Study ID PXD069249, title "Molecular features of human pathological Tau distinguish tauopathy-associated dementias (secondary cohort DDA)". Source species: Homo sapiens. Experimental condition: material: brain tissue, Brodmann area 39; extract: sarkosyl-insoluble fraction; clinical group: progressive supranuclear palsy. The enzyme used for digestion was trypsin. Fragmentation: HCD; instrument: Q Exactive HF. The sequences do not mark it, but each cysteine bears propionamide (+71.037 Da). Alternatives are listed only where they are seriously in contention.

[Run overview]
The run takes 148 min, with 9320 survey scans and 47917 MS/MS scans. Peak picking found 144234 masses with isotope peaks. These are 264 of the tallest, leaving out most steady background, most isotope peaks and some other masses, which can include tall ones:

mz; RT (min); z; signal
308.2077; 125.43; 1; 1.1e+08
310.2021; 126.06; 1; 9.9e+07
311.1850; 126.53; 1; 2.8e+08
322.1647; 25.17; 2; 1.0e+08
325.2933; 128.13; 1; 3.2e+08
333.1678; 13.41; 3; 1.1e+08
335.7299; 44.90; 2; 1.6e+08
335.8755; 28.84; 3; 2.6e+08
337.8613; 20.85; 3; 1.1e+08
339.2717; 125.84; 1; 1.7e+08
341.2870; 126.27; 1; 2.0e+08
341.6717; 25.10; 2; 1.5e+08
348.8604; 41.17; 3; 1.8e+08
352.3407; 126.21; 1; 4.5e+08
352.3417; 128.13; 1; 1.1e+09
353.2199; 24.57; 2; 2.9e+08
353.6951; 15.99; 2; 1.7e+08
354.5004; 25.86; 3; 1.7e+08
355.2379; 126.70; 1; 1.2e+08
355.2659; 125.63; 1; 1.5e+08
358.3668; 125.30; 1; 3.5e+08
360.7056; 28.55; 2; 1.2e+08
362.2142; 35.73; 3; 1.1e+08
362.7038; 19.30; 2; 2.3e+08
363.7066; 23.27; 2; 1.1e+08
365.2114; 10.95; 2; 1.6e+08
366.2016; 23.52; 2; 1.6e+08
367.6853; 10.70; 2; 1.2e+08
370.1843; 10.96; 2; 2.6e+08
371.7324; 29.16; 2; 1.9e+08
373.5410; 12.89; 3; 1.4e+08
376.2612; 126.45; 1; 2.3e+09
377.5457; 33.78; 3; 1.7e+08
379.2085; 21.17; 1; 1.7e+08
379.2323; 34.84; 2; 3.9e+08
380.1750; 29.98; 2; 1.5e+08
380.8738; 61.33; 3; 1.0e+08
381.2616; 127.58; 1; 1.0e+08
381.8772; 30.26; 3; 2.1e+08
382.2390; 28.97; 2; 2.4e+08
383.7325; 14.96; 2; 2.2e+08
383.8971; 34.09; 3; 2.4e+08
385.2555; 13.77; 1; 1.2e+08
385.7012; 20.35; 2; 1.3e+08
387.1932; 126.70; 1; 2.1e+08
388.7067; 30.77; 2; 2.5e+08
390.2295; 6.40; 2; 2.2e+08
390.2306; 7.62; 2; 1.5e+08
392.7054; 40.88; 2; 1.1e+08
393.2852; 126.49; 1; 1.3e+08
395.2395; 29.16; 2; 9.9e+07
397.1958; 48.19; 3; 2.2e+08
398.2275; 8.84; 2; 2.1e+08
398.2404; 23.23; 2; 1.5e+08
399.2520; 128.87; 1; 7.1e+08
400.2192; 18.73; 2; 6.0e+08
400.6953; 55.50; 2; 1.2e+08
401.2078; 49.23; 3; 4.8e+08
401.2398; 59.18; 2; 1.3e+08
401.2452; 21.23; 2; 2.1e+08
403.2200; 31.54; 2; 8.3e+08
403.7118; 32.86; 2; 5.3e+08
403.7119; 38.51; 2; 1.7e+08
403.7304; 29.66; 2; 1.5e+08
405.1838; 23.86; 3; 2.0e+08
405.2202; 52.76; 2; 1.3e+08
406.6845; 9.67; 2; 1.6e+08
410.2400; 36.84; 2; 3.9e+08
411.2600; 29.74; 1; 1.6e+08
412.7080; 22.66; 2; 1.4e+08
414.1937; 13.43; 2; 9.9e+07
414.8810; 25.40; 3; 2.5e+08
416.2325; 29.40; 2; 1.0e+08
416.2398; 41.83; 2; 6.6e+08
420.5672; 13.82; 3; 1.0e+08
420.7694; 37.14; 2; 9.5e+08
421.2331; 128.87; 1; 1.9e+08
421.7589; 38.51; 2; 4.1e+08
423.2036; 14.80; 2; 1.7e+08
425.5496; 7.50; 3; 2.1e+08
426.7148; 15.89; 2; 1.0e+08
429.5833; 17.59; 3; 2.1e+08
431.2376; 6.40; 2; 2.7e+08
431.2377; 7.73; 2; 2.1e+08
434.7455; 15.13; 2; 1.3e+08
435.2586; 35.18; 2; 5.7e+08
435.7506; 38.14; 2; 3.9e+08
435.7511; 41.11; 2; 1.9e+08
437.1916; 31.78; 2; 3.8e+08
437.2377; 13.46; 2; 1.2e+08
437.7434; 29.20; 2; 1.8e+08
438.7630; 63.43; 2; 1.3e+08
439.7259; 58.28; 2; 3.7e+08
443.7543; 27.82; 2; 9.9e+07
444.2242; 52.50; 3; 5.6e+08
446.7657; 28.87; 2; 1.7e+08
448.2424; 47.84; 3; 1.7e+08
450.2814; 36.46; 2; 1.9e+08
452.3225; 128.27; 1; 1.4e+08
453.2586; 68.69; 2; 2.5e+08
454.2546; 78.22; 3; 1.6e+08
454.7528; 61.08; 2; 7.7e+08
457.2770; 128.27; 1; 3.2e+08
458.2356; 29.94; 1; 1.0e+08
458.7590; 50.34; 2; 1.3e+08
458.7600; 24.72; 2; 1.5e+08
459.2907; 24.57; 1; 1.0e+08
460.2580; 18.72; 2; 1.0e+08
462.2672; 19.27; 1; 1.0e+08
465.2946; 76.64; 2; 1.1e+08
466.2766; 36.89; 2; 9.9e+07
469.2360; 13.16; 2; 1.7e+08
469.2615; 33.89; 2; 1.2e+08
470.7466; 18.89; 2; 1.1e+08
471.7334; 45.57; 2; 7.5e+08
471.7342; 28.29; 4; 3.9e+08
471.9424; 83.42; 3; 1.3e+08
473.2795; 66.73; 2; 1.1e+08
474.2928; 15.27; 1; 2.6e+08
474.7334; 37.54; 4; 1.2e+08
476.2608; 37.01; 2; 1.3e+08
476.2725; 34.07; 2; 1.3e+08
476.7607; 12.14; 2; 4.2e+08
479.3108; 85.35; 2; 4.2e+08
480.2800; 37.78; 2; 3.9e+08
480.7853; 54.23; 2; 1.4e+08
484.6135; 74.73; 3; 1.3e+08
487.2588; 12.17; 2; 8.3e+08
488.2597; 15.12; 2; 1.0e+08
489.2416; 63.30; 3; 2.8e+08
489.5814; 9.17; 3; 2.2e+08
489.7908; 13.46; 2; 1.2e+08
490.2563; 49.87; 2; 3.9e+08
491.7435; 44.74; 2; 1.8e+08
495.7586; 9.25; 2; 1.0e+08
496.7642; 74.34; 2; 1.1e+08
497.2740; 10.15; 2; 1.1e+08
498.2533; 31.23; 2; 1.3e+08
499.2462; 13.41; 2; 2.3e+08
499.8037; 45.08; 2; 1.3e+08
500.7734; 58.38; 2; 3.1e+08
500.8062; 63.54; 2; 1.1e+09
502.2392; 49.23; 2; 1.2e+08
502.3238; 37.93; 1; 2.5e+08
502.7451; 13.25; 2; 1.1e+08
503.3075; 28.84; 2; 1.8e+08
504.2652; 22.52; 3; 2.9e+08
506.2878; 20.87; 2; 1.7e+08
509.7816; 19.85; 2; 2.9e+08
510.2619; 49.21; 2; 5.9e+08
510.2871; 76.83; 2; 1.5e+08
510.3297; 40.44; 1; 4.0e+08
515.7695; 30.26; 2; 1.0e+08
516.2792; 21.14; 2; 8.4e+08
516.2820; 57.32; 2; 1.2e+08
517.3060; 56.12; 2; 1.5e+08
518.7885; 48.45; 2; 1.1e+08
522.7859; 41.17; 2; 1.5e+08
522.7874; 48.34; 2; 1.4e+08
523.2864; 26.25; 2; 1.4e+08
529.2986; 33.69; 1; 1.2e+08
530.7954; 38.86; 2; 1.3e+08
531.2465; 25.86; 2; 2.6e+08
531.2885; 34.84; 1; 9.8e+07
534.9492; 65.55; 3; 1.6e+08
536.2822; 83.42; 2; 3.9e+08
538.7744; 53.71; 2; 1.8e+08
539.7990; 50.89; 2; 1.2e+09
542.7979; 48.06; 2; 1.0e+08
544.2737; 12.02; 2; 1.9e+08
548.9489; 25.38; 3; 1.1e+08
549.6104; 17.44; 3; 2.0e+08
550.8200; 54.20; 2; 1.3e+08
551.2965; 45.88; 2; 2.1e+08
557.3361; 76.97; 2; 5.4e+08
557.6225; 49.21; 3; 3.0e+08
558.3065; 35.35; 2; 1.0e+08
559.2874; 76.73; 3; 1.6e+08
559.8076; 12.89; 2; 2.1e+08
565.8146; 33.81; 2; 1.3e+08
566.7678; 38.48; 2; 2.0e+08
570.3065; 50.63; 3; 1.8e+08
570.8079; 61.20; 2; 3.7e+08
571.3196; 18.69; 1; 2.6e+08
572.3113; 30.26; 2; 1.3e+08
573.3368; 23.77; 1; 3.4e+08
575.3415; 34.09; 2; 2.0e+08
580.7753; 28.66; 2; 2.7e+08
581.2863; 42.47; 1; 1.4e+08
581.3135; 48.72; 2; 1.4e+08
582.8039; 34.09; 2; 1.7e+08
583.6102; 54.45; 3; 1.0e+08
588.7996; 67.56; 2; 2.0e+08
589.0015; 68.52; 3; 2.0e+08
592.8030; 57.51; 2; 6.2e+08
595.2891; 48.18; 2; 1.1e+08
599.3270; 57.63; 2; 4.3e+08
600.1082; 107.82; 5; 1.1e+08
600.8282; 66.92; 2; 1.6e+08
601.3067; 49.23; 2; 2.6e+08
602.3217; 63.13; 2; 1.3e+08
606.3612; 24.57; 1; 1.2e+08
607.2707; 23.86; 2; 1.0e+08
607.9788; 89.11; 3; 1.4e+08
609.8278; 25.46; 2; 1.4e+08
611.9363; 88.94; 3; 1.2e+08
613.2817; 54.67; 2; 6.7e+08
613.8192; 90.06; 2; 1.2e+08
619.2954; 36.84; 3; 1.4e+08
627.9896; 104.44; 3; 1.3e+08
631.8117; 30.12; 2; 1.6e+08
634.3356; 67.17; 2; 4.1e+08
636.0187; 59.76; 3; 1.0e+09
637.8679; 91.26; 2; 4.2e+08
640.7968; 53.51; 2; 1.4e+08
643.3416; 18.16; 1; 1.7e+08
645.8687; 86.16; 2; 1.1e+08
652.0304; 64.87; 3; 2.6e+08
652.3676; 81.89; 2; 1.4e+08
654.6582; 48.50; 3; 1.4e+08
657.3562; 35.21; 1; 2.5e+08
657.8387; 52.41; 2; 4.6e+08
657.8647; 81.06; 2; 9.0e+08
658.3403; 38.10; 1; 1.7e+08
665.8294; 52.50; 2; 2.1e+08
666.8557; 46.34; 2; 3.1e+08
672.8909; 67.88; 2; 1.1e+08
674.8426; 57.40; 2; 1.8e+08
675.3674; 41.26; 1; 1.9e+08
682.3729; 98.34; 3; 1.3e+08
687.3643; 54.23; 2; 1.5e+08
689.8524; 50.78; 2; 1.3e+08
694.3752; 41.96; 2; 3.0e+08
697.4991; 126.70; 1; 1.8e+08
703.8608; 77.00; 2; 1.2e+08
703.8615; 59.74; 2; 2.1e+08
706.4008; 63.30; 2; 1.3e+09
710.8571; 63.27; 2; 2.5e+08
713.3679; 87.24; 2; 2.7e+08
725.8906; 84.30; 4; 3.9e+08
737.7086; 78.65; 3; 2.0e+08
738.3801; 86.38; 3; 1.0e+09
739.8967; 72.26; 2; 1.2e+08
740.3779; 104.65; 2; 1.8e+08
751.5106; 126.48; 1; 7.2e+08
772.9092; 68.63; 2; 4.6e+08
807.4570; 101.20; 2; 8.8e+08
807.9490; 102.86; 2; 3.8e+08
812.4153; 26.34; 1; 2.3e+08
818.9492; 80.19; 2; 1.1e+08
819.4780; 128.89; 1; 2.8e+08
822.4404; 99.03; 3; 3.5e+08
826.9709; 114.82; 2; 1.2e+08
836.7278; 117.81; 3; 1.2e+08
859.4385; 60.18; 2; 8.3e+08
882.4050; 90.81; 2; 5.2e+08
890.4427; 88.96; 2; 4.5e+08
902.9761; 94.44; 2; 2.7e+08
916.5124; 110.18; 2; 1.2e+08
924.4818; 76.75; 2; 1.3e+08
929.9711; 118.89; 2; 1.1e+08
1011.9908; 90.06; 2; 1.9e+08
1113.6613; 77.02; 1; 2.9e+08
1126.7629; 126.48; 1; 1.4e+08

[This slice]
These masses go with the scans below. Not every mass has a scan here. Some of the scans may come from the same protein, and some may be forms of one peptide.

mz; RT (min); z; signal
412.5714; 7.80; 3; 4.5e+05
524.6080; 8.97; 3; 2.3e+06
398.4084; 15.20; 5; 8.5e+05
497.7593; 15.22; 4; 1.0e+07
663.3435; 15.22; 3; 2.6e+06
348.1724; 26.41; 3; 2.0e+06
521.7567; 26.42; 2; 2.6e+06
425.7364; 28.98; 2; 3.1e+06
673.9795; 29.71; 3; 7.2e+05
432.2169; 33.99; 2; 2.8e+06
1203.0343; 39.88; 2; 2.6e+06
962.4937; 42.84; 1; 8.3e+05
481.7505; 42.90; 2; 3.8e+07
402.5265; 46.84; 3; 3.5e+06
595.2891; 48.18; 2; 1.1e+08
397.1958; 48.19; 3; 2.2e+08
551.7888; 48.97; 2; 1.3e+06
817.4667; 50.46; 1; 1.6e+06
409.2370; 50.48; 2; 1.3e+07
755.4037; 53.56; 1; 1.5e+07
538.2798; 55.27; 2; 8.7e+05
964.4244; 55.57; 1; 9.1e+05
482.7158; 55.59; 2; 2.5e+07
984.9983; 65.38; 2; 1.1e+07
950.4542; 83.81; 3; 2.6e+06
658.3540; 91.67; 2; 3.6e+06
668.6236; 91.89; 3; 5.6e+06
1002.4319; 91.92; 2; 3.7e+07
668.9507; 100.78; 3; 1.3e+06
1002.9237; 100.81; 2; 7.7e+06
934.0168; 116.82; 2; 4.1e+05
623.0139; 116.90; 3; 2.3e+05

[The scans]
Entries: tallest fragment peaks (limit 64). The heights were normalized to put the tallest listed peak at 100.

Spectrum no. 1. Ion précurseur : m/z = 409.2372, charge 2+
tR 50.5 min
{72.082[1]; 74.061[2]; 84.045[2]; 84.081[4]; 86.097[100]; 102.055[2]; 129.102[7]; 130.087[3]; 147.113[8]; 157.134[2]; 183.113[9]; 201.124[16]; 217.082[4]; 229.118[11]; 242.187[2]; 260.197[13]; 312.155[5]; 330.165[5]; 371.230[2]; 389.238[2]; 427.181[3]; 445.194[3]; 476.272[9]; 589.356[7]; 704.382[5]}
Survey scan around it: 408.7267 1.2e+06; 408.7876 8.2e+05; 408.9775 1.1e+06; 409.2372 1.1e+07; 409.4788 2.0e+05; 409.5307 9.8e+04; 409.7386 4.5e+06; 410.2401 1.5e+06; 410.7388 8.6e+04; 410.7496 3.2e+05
Suggested sequence: LDISEIK - high, 99%
From: Versican core protein (VCAN, P13611)
Peak identities:
86.097,imm L/I
201.124,a2
260.197,y2
229.118,b2
476.272,y4
147.113,y1
589.356,y5
129.102,y1-H2O
704.382,y6
312.155,int ISE-H2O
330.165,int ISE
217.082,int SE
84.081,imm K-NH3
130.087,y1-NH3
445.194,int DISE
371.230,y3-H2O
102.055,imm E
84.045,imm E-H2O
242.187,y2-H2O
389.238,y3

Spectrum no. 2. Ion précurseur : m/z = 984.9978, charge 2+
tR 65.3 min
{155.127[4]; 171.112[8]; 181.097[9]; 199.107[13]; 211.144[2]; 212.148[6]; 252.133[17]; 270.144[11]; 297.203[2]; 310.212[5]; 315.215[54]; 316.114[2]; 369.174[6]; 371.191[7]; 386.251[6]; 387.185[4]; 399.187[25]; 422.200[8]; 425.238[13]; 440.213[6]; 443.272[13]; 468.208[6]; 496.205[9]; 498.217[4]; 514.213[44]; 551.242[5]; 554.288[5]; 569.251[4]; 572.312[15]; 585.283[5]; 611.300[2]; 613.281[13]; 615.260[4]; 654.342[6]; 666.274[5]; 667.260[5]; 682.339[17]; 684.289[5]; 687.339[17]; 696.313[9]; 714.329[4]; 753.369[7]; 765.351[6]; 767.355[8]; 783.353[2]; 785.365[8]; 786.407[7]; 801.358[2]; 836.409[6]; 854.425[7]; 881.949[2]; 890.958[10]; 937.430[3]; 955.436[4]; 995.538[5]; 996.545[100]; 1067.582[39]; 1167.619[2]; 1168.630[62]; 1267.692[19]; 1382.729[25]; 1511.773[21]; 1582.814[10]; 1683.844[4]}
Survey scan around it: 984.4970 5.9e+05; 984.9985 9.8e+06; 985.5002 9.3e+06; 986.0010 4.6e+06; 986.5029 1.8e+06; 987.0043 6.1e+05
Suggested sequence: STPTAEDVTAPLVDEGAPGK[Methyl] - very low, 30%; or STPTAEDVTAPLVDE[Methyl]GAPGK - very low, 5%; or another sequence or form - medium, 65%
Positional isomers that this scan does not fully resolve.
From: Microtubule-associated protein tau (MAPT, P10636), if the peptide is right
Peak identities (first sequence):
996.545,y10
1168.630,y12
1067.582,y11
1382.729,y14
1511.773,y15
1267.692,y13
687.339,y7
572.312,y6
443.272,y5
890.958,y18 2+
1582.814,y16
786.407,y8
440.213,b5-H2O
369.174,b4-H2O
554.288,int PLVDE
684.289,b7-H2O
955.436,b10-H2O
1683.844,y17
387.185,b4
783.353,b8-H2O
316.114,int AED
881.949,y18-H2O 2+
211.144,int PL

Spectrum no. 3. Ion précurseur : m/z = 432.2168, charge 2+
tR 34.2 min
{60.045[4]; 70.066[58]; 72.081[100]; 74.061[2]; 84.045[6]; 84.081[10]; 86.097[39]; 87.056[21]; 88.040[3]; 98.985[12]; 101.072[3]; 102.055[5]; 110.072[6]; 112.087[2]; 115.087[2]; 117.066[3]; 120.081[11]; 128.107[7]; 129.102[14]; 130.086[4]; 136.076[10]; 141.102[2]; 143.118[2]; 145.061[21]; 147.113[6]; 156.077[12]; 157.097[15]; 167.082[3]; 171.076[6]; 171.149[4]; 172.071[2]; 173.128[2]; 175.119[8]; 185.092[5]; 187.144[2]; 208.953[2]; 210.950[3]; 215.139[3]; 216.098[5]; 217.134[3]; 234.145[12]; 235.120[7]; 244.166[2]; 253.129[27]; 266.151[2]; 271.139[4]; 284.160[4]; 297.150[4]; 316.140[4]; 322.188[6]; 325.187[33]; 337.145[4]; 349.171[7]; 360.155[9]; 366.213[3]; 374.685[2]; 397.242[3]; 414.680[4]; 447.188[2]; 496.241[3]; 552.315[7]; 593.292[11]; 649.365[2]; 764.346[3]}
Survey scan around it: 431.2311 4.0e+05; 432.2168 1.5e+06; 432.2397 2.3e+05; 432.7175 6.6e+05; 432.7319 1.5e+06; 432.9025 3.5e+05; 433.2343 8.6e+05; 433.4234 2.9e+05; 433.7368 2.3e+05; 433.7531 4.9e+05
Suggested sequence: VGNPFDSK - high, 99%
From: Aldehyde dehydrogenase, mitochondrial (ALDH2, P05091)
Peak identities:
72.081,imm V
70.066,imm P
253.129,b3-H2O
87.056,imm N
157.097,b2
129.102,a2
234.145,y2
593.292,y5
120.081,imm F
84.081,imm K-NH3
360.155,int PFD
349.171,y3
147.113,y1
271.139,b3
60.045,imm S
297.150,y5 2+
130.086,y1-NH3
496.241,y4
88.040,imm D
447.188,int PFDS
172.071,int GN

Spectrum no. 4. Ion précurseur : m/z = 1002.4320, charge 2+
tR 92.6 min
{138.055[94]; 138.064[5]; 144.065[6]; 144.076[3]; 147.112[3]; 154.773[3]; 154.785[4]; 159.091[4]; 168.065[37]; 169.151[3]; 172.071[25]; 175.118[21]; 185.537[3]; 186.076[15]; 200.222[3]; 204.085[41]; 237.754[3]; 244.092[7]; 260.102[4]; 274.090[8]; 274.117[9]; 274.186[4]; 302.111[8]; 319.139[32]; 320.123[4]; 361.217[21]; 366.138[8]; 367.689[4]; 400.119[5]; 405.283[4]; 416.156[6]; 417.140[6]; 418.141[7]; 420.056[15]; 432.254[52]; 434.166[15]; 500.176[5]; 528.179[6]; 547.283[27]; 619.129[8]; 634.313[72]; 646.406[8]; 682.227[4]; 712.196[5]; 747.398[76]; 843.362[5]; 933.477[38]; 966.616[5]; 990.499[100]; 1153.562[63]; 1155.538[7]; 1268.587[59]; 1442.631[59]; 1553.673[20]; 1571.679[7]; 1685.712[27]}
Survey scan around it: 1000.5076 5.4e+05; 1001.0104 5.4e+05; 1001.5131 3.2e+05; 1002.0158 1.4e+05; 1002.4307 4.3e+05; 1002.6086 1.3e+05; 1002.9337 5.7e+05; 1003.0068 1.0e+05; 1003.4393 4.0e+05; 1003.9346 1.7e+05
Suggested sequence: NGFDQCDYGWLSDASVR - high, 99%
From: Versican core protein (VCAN, P13611)
Peak identities:
990.499,y9
747.398,y7
634.313,y6
1153.562,y10
1442.631,y12
1268.587,y11
432.254,y4
933.477,y8
319.139,b3
1685.712,y14
547.283,y5
172.071,b2
361.217,y3
175.118,y1
1553.673,y13-NH3
434.166,b4
302.111,b3-NH3
244.092,int DQ
418.141,int DQC
417.140,b4-NH3
416.156,b4-H2O
843.362,y14 2+
320.123,int GFD
159.091,imm W
274.186,y2
144.076,a2

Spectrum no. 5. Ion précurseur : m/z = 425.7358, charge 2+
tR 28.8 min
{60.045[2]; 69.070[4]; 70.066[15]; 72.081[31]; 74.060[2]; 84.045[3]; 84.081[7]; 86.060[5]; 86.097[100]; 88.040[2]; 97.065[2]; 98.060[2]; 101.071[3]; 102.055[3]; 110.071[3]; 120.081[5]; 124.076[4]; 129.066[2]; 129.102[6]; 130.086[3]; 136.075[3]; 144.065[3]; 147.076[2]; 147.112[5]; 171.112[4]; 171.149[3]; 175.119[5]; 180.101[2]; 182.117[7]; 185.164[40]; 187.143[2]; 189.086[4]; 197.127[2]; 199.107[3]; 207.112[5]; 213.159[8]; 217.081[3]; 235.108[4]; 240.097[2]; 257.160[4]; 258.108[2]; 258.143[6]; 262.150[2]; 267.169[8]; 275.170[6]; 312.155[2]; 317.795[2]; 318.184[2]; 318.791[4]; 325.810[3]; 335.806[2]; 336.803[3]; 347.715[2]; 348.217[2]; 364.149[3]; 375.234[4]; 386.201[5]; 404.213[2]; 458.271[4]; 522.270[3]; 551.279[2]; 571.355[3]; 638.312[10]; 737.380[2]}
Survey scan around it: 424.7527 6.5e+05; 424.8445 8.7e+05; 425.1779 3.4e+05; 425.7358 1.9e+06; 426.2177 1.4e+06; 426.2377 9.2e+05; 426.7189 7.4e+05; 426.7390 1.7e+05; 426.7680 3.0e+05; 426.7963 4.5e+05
Suggested sequence: IVSFEQK - high, 99%
From: Versican core protein (VCAN, P13611)
Peak identities:
86.097,imm L/I
185.164,a2
72.081,imm V
638.312,y5
213.159,b2
84.081,imm K-NH3
258.143,y2-NH3
129.102,y1-H2O
275.170,y2
147.112,y1
207.112,int SF-CO
120.081,imm F
386.201,y3-H2O
235.108,int SF
257.160,y2-H2O
364.149,int SFE
84.045,imm E-H2O
130.086,y1-NH3
101.071,imm Q
102.055,imm E
258.108,int EQ
240.097,int EQ-H2O
404.213,y3
737.380,y6
60.045,imm S
551.279,y4

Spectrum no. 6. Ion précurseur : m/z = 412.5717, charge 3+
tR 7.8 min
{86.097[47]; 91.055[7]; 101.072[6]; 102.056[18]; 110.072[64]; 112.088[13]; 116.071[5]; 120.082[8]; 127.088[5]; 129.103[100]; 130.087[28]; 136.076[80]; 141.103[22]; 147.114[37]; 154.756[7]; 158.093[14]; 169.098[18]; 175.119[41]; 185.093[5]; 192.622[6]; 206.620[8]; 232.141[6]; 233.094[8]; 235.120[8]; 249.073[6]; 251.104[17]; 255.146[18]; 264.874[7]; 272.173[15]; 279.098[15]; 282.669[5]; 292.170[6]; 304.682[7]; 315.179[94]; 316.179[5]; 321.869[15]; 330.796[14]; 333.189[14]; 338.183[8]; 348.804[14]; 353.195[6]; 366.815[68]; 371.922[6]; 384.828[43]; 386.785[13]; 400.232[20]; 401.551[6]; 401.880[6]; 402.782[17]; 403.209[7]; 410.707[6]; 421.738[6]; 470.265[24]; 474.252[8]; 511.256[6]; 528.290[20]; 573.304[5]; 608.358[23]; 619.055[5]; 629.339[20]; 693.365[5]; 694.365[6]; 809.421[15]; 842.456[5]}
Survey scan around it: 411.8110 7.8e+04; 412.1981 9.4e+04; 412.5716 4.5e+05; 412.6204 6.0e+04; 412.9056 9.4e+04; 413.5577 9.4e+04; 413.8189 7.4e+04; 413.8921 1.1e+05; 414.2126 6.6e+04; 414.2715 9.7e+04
Suggested sequence: KPAPPHPHLNK - fairly high, 90%
From: Synapsin-3 (SYN3, O14994)
Peak identities:
129.103,y1-H2O
110.072,imm H
86.097,imm L/I
147.114,y1
130.087,y1-NH3
470.265,y8 2+
608.358,y5
304.682,y5 2+
403.209,int APPH
421.738,y7 2+

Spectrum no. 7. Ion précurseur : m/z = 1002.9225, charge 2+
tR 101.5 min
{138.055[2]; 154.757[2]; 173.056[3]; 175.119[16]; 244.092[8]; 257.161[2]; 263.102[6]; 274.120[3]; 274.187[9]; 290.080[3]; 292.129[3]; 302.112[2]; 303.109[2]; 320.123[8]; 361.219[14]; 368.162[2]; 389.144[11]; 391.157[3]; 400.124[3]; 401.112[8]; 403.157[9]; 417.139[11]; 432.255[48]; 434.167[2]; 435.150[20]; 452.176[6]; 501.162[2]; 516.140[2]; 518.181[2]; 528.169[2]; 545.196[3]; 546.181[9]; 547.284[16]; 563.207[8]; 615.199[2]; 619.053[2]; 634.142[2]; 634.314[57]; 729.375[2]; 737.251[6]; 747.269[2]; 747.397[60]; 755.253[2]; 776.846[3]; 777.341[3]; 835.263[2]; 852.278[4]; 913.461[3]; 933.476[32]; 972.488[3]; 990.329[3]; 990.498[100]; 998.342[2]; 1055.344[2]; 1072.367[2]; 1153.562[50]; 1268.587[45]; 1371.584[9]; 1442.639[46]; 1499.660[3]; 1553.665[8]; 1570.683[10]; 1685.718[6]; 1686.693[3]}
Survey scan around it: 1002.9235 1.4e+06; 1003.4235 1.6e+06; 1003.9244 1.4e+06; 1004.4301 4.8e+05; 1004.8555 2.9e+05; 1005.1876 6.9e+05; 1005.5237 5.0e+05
Relative to scan 4, the neutral mass is about 0.98 Da heavier. Shared peaks include scan 4's y6, y7, y8, y9, y10, y11, y12 and y14. Shifted by that mass: scan 4's b2 to 173.056, b3 to 320.123, b4 to 435.150.
Suggested sequence: N[Deamidated]GFDQCDYGWLSDASVR - high, 98%
From: Versican core protein (VCAN, P13611)
Peak identities:
990.498,y9
747.397,y7
634.314,y6
1153.562,y10
432.255,y4
1442.639,y12
1268.587,y11
933.476,y8
435.150,b4
175.119,y1
547.284,y5
361.219,y3
417.139,b4-H2O
1570.683,y13
274.187,y2
546.181,b5-NH3
320.123,b3
244.092,int DQ
563.207,b5
1553.665,y13-NH3
1685.718,y14
737.251,b6
263.102,int FD
852.278,b7
391.157,int FDQ
292.129,a3
777.341,y13-NH3 2+
290.080,int CD
173.056,b2
545.196,b5-H2O
776.846,y13-H2O 2+
972.488,y9-H2O
1072.367,b9
302.112,b3-H2O
257.161,y2-NH3
1055.344,b9-NH3
303.109,int QC

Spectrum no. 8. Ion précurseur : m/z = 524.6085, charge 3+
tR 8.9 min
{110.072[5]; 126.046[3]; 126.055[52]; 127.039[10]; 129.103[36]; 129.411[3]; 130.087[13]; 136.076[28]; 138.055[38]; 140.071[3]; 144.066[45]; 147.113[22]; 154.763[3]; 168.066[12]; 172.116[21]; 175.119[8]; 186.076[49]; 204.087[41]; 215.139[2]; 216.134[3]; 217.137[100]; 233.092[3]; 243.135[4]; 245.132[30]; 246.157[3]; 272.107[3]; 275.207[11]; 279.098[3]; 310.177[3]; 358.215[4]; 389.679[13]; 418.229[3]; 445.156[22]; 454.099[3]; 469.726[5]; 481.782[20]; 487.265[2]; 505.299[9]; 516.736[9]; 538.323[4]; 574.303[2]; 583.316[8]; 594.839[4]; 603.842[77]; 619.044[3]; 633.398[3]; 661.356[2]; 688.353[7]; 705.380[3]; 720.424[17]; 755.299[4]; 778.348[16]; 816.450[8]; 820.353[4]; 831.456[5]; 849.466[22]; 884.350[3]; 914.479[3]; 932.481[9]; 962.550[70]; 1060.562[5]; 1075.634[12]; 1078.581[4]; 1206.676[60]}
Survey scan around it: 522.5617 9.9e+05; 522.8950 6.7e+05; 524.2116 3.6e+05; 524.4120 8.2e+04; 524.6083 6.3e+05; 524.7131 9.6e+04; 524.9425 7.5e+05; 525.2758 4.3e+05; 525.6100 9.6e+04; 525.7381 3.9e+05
Suggested sequence: MILESKTEKK with O-linked sugar of composition HexNAc1Hex1 (+365.132 Da); the site is not settled - fairly high, 90%
From: Versican core protein (VCAN, P13611)
Peak identities:
217.137,a2
603.842,Y0 2+
962.550,y8
1206.676,Y0
186.076,oxonium HexNAc-H2O
144.066,oxonium HexNAc fragment
204.087,oxonium HexNAc
138.055,oxonium HexNAc fragment
129.103,y1-H2O
245.132,b2
849.466,y7
147.113,y1
481.782,y8 2+
720.424,y6
130.087,y1-NH3
168.066,oxonium HexNAc-2H2O
1075.634,y9
275.207,y2
505.299,y4
932.481,b8
1060.562,b9
831.456,y7-H2O
538.323,y9 2+
358.215,b3
243.135,int LE
705.380,Y1 2+
633.398,y5
216.134,int SK
215.139,int LE-CO

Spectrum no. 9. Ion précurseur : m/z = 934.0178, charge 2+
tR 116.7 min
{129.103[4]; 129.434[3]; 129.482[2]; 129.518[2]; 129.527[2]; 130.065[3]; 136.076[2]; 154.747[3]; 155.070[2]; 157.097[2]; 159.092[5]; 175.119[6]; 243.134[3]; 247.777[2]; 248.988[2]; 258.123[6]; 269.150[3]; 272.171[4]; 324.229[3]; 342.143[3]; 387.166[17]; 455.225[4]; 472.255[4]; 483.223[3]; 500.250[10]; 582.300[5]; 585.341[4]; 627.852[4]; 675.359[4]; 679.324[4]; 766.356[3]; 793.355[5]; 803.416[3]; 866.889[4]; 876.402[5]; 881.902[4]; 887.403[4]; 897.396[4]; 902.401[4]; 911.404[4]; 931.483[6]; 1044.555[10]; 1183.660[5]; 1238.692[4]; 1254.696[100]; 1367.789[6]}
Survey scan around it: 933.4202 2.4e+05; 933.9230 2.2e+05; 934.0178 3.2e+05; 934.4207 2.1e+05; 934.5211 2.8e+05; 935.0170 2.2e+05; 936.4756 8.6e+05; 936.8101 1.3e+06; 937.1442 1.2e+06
Suggested sequence: WAELLPLLQQCQVVR - high, 99%
From: Ribonuclease inhibitor (RNH1, P13489)
Peak identities:
1254.696,y10
387.166,b3
1044.555,y8
500.250,b4
1367.789,y11
175.119,y1
258.123,b2
931.483,y7
159.092,imm W
627.852,y10 2+
675.359,y5
472.255,a4
243.134,int EL
803.416,y6
324.229,int LLP

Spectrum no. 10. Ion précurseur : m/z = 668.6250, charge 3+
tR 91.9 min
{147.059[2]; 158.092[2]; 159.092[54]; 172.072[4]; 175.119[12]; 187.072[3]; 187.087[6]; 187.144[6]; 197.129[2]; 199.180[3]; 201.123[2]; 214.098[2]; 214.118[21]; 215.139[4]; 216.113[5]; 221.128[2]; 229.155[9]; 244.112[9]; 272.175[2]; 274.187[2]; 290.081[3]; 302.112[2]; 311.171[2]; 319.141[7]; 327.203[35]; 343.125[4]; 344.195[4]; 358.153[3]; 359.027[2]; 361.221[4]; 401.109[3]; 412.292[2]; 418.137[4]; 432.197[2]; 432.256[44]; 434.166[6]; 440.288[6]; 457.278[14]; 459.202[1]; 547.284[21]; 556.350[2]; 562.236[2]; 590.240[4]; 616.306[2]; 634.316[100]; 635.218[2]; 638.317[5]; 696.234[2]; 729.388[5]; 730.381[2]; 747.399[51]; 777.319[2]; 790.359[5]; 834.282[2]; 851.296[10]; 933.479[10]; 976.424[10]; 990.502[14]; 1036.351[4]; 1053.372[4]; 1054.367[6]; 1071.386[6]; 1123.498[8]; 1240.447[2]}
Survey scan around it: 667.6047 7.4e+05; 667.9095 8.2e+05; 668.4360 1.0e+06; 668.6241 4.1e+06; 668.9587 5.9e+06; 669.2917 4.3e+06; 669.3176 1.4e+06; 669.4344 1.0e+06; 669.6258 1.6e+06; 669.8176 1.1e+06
The same neutral mass as scan 4, at another charge. Recurring here: scan 4's y2, y3, y4, y5, y6, y7, y8 and y9.
Suggested sequence: NGFDQCDYGWLSDASVR - high, 99%
From: Versican core protein (VCAN, P13611)
Peak identities:
634.316,y6
159.092,imm W
747.399,y7
432.256,y4
547.284,y5
990.502,y9
175.119,y1
851.296,b7
933.479,y8
319.141,b3
1071.386,b9
434.166,b4
1054.367,b9-NH3
729.388,y7-H2O
418.137,int DQC
361.221,y3
344.195,y3-NH3
1053.372,b9-H2O
172.072,b2
290.081,int CD
187.072,int DA
616.306,y6-H2O
1240.447,b10-NH3
201.123,int LS
274.187,y2
302.112,b3-NH3
158.092,y1-NH3

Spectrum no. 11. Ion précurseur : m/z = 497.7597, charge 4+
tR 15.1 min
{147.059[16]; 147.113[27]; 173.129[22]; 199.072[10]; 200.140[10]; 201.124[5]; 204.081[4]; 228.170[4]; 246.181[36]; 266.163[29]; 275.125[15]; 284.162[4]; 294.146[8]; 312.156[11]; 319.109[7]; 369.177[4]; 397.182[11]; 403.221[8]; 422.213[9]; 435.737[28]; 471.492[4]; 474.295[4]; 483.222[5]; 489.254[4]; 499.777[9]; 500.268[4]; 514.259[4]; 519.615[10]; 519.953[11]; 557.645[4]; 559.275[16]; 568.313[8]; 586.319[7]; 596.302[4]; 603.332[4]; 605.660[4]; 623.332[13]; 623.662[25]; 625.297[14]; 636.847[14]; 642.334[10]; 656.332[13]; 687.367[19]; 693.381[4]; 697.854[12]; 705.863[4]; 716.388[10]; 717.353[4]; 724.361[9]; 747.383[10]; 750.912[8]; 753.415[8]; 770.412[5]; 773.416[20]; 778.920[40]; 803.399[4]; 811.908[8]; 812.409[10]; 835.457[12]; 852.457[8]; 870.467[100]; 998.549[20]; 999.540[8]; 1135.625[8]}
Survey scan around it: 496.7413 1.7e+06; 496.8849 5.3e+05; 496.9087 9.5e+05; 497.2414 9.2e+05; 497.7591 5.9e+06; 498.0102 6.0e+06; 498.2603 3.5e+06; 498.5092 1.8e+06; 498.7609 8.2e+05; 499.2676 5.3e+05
Suggested sequence: CGSLGNIHHKPGGGQVEVK - high, 99%
From: Microtubule-associated protein tau (MAPT, P10636)
Peak identities:
870.467,y9
778.920,y15 2+
246.181,y2
266.163,int HK
435.737,y9 2+
147.113,y1
173.129,int SL-CO
998.549,y10
773.416,y8
147.059,a1
275.125,int HH
636.847,y12 2+
656.332,b13-H2O 2+
835.457,y16 2+
519.953,y15 3+ 13C
397.182,int PGGGQ
519.615,y15 3+
716.388,y7
642.334,y6-NH3
499.777,y10 2+
422.213,int GNIH
1135.625,y11
568.313,y11 2+
852.457,y9-H2O
403.221,int HHK
319.109,b3
586.319,y17 3+
770.412,y15-NH3 2+
201.124,int SL
474.295,y4
693.381,y13 2+
204.081,a2
228.170,y2-H2O

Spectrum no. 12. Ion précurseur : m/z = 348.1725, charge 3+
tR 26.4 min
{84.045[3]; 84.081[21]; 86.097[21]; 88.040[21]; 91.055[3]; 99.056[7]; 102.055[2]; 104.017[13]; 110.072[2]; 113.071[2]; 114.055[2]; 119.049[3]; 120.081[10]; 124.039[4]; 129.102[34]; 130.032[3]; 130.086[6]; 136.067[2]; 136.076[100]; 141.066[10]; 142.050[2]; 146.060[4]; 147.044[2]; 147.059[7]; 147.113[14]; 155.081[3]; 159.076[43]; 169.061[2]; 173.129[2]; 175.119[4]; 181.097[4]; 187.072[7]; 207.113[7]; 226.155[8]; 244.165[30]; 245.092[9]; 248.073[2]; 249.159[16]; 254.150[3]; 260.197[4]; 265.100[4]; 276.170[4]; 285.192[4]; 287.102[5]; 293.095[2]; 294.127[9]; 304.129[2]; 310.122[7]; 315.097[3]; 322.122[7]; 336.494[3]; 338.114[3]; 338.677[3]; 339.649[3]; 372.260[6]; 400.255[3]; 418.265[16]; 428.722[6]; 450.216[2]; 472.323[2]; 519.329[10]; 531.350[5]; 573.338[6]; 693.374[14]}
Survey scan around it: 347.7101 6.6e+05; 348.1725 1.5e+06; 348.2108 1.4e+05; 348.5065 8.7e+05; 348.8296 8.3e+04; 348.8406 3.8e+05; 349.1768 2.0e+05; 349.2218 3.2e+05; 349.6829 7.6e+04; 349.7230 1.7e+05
Suggested sequence: DAYCFKPK - high, 99%
From: Versican core protein (VCAN, P13611)
Peak identities:
136.076,imm Y
159.076,a2
129.102,y1-H2O
244.165,y2
84.081,imm K-NH3
88.040,a1
693.374,y5
147.113,y1
519.329,y4
120.081,imm F
294.127,int CF-CO
226.155,y2-H2O
310.122,int YC-CO
187.072,b2
322.122,int CF
130.086,y1-NH3
372.260,y3
428.722,y6 2+
276.170,int FK
338.114,int YC
338.677,y5-NH3 2+
169.061,b2-H2O
450.216,int CFK

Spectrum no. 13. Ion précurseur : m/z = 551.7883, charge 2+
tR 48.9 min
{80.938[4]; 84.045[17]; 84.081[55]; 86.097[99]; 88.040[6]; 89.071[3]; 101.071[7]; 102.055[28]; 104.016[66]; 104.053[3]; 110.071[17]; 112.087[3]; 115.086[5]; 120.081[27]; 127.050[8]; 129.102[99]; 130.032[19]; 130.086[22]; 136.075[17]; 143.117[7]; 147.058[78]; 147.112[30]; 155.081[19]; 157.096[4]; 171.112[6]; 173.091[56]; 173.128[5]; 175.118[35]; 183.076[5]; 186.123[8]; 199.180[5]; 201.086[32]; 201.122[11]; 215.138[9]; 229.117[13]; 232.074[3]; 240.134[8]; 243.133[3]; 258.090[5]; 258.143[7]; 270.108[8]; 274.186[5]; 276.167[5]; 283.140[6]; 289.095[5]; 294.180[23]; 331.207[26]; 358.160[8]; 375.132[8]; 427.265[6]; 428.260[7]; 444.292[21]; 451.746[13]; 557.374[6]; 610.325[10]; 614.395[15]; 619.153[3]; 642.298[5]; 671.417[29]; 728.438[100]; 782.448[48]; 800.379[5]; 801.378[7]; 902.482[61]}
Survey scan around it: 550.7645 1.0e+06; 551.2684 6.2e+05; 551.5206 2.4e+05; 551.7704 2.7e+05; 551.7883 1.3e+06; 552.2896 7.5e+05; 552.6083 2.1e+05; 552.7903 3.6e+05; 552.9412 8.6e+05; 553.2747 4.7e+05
Suggested sequence: AQ[Deamidated]CGGGLLGVR - high, 98%
From: Versican core protein (VCAN, P13611)
Peak identities:
728.438,y8
86.097,imm L/I
129.102,int GV-CO
902.482,y9
173.091,a2
175.118,y1
201.086,b2
671.417,y7
331.207,y3
444.292,y4
614.395,y6
451.746,y9 2+
375.132,b3
143.117,int GL-CO
557.374,y5
171.112,int GL
427.265,y4-NH3
274.186,y2
183.076,b2-H2O
289.095,int CGG
157.096,int GV
112.087,imm R-NH3
232.074,int CG

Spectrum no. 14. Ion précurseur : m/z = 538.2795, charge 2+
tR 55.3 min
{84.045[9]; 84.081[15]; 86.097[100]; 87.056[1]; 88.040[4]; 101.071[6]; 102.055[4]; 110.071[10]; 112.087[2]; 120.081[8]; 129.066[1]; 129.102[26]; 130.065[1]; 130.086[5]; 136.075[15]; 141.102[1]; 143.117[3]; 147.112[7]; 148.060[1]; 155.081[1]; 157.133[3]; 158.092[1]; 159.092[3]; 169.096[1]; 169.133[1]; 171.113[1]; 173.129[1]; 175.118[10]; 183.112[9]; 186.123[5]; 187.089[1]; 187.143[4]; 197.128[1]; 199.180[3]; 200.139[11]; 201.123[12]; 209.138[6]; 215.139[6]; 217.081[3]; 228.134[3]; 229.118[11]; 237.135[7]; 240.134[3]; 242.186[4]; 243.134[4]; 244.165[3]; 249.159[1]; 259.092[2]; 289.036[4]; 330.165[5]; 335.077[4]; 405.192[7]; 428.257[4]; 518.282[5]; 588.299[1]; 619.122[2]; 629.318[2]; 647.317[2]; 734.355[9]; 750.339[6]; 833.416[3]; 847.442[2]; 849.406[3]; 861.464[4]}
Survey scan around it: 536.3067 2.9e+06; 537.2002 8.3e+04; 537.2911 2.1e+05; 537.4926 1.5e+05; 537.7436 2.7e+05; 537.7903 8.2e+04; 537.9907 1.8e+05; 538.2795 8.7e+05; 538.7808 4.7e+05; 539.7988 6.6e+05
Relative to scan 1, this peptide measures about 258.08 Da heavier. Shared peaks include that scan's b2. Moved by the same mass: that scan's y1 to 405.192 (y3 here), y2 to 518.282 (y4 here), y3 to 647.317 (y5 here), y4 to 734.355 (y6 here), y5 to 847.442 (y7 here).
Suggested sequence: LDISEIKEE - fairly high, 90%
From: Versican core protein (VCAN, P13611)
Peak identities:
86.097,imm L/I
84.081,imm K-NH3
201.123,a2
229.118,b2
84.045,imm E-H2O
734.355,y6
405.192,y3
518.282,y4
330.165,int ISE
88.040,imm D
102.055,imm E
847.442,y7
647.317,y5
259.092,y2-H2O
629.318,y5-H2O
148.060,y1

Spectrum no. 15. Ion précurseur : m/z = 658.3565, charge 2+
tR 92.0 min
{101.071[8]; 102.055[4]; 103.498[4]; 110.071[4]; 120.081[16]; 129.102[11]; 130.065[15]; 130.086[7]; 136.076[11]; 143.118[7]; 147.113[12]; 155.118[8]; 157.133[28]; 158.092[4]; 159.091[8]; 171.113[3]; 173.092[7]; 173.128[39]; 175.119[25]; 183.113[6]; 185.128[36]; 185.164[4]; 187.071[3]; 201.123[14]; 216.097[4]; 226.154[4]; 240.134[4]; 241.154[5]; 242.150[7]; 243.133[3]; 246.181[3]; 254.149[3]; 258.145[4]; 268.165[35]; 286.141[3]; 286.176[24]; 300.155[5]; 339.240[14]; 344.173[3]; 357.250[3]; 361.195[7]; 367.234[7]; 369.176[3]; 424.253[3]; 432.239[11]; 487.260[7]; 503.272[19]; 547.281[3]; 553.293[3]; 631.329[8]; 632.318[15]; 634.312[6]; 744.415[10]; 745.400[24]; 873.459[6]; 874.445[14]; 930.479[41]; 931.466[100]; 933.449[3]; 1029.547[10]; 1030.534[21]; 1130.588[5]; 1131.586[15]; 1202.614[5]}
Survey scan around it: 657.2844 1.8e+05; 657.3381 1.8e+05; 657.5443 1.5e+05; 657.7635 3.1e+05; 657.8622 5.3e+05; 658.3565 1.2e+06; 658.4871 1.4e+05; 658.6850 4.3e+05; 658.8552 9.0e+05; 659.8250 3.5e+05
Suggested sequence: LATVGELQ[Deamidated]AAWR - high, 98%
From: Versican core protein (VCAN, P13611)
Peak identities:
931.466,y8
173.128,int TV-CO
185.128,b2
268.165,b3-H2O
157.133,a2
175.119,y1
745.400,y6
286.176,b3
1030.534,y9
503.272,y4
1131.586,y10
632.318,y5
874.445,y7
201.123,int TV
432.239,y3
159.091,imm W
361.195,y2
173.092,int AT
367.234,b4-H2O
183.113,int TV-H2O
300.155,int GEL
1202.614,y11
102.055,imm E
240.134,int TVG-H2O
258.145,int TVG
158.092,y1-NH3
187.071,int GE
243.133,int EL
424.253,b5-H2O
286.141,int VGE
553.293,b6-H2O
344.173,y2-NH3

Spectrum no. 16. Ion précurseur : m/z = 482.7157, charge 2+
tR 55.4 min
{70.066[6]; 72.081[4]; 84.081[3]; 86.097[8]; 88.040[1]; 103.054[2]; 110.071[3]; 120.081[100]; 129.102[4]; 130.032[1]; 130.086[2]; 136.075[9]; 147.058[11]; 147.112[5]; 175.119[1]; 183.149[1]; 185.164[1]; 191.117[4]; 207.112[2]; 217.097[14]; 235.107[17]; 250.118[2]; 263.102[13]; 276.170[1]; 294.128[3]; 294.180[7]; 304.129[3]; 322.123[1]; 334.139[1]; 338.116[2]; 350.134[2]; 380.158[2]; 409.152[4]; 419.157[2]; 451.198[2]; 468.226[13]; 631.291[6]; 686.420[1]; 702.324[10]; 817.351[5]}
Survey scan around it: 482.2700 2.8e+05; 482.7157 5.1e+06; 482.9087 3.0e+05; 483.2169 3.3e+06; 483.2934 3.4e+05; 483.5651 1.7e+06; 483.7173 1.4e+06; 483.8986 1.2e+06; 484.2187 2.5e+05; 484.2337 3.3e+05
Suggested sequence: FDAYCFK - high, 99%
From: Versican core protein (VCAN, P13611)
Peak identities:
120.081,imm F
235.107,a2
263.102,b2
468.226,y3
702.324,y5
136.075,imm Y
294.180,y2
631.291,y4
817.351,y6
147.112,y1
129.102,y1-H2O
409.152,int AYC
84.081,imm K-NH3
294.128,int CF-CO
451.198,y3-NH3
350.134,int DAY
338.116,int YC
130.086,y1-NH3
334.139,b3
322.123,int CF
88.040,imm D
276.170,y2-H2O

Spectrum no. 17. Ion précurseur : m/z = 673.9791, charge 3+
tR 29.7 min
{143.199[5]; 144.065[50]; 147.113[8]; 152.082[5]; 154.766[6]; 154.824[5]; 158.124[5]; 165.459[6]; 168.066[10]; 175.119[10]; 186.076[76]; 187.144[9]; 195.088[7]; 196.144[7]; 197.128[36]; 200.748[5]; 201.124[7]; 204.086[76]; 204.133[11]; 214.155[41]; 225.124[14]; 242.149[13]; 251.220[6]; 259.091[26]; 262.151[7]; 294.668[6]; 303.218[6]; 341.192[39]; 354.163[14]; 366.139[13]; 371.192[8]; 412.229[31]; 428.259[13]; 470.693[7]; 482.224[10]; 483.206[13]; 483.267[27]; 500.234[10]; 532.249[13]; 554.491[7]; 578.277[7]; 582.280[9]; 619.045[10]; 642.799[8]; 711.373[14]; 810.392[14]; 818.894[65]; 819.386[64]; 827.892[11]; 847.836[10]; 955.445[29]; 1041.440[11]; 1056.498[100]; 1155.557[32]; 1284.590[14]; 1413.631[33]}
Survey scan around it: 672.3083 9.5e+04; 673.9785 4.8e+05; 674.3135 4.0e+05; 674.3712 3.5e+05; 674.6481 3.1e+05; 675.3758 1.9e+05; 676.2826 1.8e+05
Suggested sequence: QLEEVT[Glycan:O-HexNAc1Hex1]DEDIAAHGK - fairly high, 90%
From: Versican core protein (VCAN, P13611)
Peak identities:
1056.498,y10
186.076,oxonium HexNAc-H2O
204.086,oxonium HexNAc
144.065,oxonium HexNAc fragment
214.155,a2
341.192,y3
1413.631,y13
1155.557,y11
412.229,y4
955.445,y9
483.267,y5
259.091,int EE
1284.590,y12
711.373,y7
225.124,b2-NH3
354.163,b3-NH3
483.206,b4-NH3
242.149,b2
366.139,oxonium HexHexNAc
1041.440,b9-H2O
204.133,y2
827.892,Y0 2+
482.224,b4-H2O
168.066,oxonium HexNAc-2H2O
500.234,b4
582.280,b5-NH3
371.192,b3
642.799,y12 2+
147.113,y1
578.277,y11 2+
201.124,int VT
195.088,int HG

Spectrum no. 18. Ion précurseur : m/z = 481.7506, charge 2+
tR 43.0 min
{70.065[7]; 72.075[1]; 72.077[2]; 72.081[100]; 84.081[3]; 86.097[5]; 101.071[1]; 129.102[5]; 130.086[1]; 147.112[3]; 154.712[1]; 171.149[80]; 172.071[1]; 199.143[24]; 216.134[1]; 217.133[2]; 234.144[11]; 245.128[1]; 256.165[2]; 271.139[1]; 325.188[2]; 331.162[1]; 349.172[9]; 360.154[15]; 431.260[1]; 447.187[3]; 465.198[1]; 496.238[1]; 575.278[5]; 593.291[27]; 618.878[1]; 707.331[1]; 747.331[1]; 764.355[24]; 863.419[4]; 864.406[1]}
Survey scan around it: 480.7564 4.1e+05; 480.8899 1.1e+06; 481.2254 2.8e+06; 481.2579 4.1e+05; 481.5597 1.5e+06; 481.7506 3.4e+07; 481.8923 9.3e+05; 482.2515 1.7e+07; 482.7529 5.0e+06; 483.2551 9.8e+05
Against scan 3, this peptide measures about 99.07 Da heavier. Shared peaks include scan 3's y1, y2, y3, y4 and y5. Moved by the same mass: scan 3's b2 to 256.165 (b3 here).
Suggested sequence: VVGNPFDSK - high, 99%
From: Aldehyde dehydrogenase, mitochondrial (ALDH2, P05091)
Peak identities:
72.081,imm V
171.149,a2
593.291,y5
764.355,y7
199.143,b2
360.154,int PFD
234.144,y2
349.172,y3
70.065,imm P
575.278,y5-H2O
129.102,y1-H2O
863.419,y8
84.081,imm K-NH3
447.187,int PFDS
147.112,y1
217.133,int PF-CO
256.165,b3
130.086,y1-NH3
245.128,int PF
707.331,y6
496.238,y4
747.331,y7-NH3
216.134,y2-H2O
172.071,int GN
271.139,int VGN
331.162,y3-H2O

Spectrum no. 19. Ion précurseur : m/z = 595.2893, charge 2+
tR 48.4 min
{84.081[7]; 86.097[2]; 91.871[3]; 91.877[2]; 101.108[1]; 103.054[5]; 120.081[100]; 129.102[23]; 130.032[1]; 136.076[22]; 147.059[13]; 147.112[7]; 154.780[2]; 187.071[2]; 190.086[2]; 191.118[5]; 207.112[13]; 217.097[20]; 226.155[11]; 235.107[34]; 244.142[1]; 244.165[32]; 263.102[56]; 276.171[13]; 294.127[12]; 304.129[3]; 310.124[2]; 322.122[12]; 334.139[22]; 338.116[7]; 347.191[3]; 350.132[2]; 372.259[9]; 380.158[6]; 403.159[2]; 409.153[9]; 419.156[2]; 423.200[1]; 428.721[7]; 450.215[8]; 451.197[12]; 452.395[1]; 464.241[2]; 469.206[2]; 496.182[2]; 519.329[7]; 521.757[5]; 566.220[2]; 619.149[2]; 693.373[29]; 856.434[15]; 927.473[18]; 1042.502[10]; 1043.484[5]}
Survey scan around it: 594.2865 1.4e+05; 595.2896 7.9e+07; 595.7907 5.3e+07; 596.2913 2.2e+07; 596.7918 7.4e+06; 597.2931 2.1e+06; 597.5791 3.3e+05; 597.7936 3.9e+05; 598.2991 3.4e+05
Compared with scan 12, this peptide measures about 147.07 Da heavier. Shared peaks include that scan's y1, y2, y3, y4, y5 and y6 2+. Moved by the same mass: scan 12's b2 to 334.139 (b3 here).
Suggested sequence: FDAYCFKPK - high, 99%
From: Versican core protein (VCAN, P13611)
Peak identities:
120.081,imm F
263.102,b2
235.107,a2
244.165,y2
693.373,y5
129.102,y1-H2O
334.139,b3
136.076,imm Y
927.473,y7
856.434,y6
276.171,int FK
322.122,int CF
294.127,int CF-CO
226.155,y2-H2O
1042.502,y8
372.259,y3
409.153,int AYC
450.215,int CFK
84.081,imm K-NH3
519.329,y4
428.721,y6 2+
147.112,y1
338.116,int YC
521.757,y8 2+
347.191,y5 2+
464.241,y7 2+
310.124,int YC-CO
187.071,int DA
350.132,int DAY
101.108,imm K

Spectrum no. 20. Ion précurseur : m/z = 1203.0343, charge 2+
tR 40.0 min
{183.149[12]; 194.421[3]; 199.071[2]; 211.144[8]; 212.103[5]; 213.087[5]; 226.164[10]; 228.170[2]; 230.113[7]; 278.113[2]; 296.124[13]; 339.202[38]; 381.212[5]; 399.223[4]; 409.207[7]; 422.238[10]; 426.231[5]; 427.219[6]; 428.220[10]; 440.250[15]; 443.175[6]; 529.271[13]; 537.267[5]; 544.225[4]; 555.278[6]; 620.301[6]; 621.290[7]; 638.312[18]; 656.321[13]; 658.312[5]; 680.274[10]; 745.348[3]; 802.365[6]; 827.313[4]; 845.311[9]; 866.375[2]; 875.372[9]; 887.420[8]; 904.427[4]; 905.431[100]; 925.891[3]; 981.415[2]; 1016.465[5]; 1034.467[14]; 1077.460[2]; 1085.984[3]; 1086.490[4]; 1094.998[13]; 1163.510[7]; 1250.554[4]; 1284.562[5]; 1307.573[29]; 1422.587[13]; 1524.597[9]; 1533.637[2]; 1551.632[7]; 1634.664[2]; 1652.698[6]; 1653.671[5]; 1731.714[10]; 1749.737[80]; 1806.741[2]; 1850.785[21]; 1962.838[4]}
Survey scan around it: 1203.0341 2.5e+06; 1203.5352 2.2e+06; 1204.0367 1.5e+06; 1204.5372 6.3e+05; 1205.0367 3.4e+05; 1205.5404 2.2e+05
Suggested sequence: ESPLQTPTEDGSEEPGSE[Methyl]TSDAK - low, 45%; or ESPLQTPTEDGSEEPGSETSD[Methyl]AK - low, 40%; or another sequence or form - very low, 15%
Positional isomers that this scan does not fully resolve.
From: Microtubule-associated protein tau (MAPT, P10636)
Peak identities (first sequence):
905.431,y9
1749.737,y17
339.202,int PLQ
1307.573,y13
1850.785,y18
638.312,b6-H2O
440.250,int PLQT
1034.467,y10
296.124,b3-H2O
1094.998,y21 2+
1422.587,y14
656.321,b6
183.149,int PL-CO
1731.714,y17-H2O
875.372,y17 2+
887.420,y9-H2O
211.144,int PL
1551.632,y15
409.207,b4-H2O
230.113,int QT
1163.510,y11
555.278,b5
427.219,b4
443.175,int PTED
1652.698,y16
212.103,int QT-H2O
1016.465,y10-H2O
537.267,b5-H2O
1086.490,y21-NH3 2+
399.223,a4
1250.554,y12
925.891,y18 2+
1085.984,y21-H2O 2+
1634.664,y16-H2O
981.415,y19-NH3 2+
866.375,y17-H2O 2+
1533.637,y15-H2O
199.071,b2-H2O

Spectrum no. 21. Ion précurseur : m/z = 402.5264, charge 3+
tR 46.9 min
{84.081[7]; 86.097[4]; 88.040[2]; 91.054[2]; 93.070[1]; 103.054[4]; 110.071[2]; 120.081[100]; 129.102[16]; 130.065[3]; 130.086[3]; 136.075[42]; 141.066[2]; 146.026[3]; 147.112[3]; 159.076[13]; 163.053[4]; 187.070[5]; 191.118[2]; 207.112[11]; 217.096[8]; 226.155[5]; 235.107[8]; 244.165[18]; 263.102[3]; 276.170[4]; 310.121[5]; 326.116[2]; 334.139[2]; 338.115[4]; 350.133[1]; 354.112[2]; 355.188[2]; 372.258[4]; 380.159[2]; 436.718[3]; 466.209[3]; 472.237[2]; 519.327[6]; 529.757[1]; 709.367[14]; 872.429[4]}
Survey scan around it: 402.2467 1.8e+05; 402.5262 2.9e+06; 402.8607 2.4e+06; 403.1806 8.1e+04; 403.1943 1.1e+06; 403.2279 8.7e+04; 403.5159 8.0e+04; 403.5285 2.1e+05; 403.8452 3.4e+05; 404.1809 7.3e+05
Suggested sequence: unidentified

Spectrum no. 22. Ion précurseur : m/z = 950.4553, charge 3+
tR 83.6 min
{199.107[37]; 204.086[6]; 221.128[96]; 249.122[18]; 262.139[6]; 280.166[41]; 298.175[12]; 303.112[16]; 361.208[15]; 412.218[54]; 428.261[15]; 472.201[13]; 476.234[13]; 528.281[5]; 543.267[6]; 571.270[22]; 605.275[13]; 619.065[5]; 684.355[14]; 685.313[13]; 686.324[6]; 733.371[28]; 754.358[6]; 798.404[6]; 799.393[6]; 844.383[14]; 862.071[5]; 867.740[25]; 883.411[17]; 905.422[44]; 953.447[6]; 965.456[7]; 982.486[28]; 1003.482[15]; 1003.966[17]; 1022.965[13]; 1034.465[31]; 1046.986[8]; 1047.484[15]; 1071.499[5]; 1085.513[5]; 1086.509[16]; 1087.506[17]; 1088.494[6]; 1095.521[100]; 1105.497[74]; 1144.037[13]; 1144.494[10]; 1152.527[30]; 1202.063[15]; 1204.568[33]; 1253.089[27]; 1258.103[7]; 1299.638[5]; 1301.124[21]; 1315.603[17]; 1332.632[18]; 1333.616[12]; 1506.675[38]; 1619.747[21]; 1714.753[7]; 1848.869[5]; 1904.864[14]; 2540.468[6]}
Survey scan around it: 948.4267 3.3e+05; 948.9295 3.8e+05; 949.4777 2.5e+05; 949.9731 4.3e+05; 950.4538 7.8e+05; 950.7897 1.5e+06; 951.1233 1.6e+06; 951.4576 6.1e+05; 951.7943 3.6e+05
Suggested sequence: TFPTVNPSTGEVICQVAEGDKEDVDK - high, 99%
From: Aldehyde dehydrogenase, mitochondrial (ALDH2, P05091)
Peak identities:
1095.521,y20 2+
221.128,a2
1105.497,y10
412.218,int PTVN
905.422,y8
280.166,int PTV-H2O
1506.675,y13
199.107,int PT
1204.568,y11
1034.465,y9
1152.527,y21 2+
733.371,y6
571.270,int PSTGEV
1301.124,y24 2+
1619.747,y14
1332.632,y12
249.122,b2
1087.506,y10-H2O
1315.603,y12-NH3
1086.509,y20-H2O 2+
303.112,int CQ
1003.482,y18 2+
1047.484,y19 2+ 13C
361.208,y3
1202.063,y22 2+
1904.864,y17
605.275,y5
476.234,y4
1144.037,y21-NH3 2+
472.201,int PSTGE
298.175,int PTV
1046.986,y19 2+
262.139,y2
528.281,b5-H2O

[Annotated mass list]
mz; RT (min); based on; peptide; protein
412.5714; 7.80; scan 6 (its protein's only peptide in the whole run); KPAPPHPHLNK; SYN3 (rests on one peptide)
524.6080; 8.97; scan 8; MILESKTEKK with O-linked sugar of composition HexNAc1Hex1 (+365.132 Da); the site is not settled; VCAN
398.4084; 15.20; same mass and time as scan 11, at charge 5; CGSLGNIHHKPGGGQVEVK; MAPT
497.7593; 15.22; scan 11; CGSLGNIHHKPGGGQVEVK; MAPT
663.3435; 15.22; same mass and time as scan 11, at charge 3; CGSLGNIHHKPGGGQVEVK; MAPT
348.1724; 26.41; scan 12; DAYCFKPK; VCAN
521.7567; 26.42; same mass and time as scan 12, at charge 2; DAYCFKPK; VCAN
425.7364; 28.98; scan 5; IVSFEQK; VCAN
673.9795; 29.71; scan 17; QLEEVT[Glycan:O-HexNAc1Hex1]DEDIAAHGK; VCAN
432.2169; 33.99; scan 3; VGNPFDSK; ALDH2
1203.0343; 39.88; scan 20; ESPLQTPTEDGSEEPGSE[Methyl]TSDAK (site uncertain); MAPT
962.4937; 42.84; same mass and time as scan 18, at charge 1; VVGNPFDSK; ALDH2
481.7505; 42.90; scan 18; VVGNPFDSK; ALDH2
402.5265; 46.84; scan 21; not assigned; -
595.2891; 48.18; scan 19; FDAYCFKPK; VCAN
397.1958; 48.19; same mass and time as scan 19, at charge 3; FDAYCFKPK; VCAN
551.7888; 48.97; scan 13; AQ[Deamidated]CGGGLLGVR; VCAN
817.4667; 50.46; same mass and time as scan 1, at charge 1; LDISEIK; VCAN
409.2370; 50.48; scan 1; LDISEIK; VCAN
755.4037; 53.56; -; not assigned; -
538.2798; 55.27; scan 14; LDISEIKEE; VCAN
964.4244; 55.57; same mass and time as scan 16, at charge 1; FDAYCFK; VCAN
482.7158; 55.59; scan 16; FDAYCFK; VCAN
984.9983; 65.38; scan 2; STPTAEDVTAPLVDEGAPGK[Methyl] (only a guess); MAPT, if the peptide is right
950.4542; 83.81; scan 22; TFPTVNPSTGEVICQVAEGDKEDVDK; ALDH2
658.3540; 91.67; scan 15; LATVGELQ[Deamidated]AAWR; VCAN
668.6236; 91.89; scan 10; NGFDQCDYGWLSDASVR; VCAN
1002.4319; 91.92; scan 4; NGFDQCDYGWLSDASVR; VCAN
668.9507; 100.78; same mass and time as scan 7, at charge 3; N[Deamidated]GFDQCDYGWLSDASVR; VCAN
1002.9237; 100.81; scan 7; N[Deamidated]GFDQCDYGWLSDASVR; VCAN
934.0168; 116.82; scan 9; WAELLPLLQQCQVVR; RNH1
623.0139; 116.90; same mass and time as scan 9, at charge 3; WAELLPLLQQCQVVR; RNH1

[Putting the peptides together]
- Scans 1, 4, 5, 7, 8, 10, 12, 13, 14, 15, 16, 17 and 19: 11 peptides of Versican core protein (VCAN, P13611). These scans cover residues 277-305, 313-323, 341-349, 401-407, 450-458, 525-534 and 864-878 of its 3396 residues.
- Scans 3, 18 and 22: 3 peptides of Aldehyde dehydrogenase, mitochondrial (ALDH2, P05091). These scans cover residues 53-78 and 347-355 of its 517 residues.
- Scans 11 and 20: 2 peptides of Microtubule-associated protein tau (MAPT, P10636). These scans cover residues 45-67 and 639-657 of its 758 residues. Scan 2 may belong here too.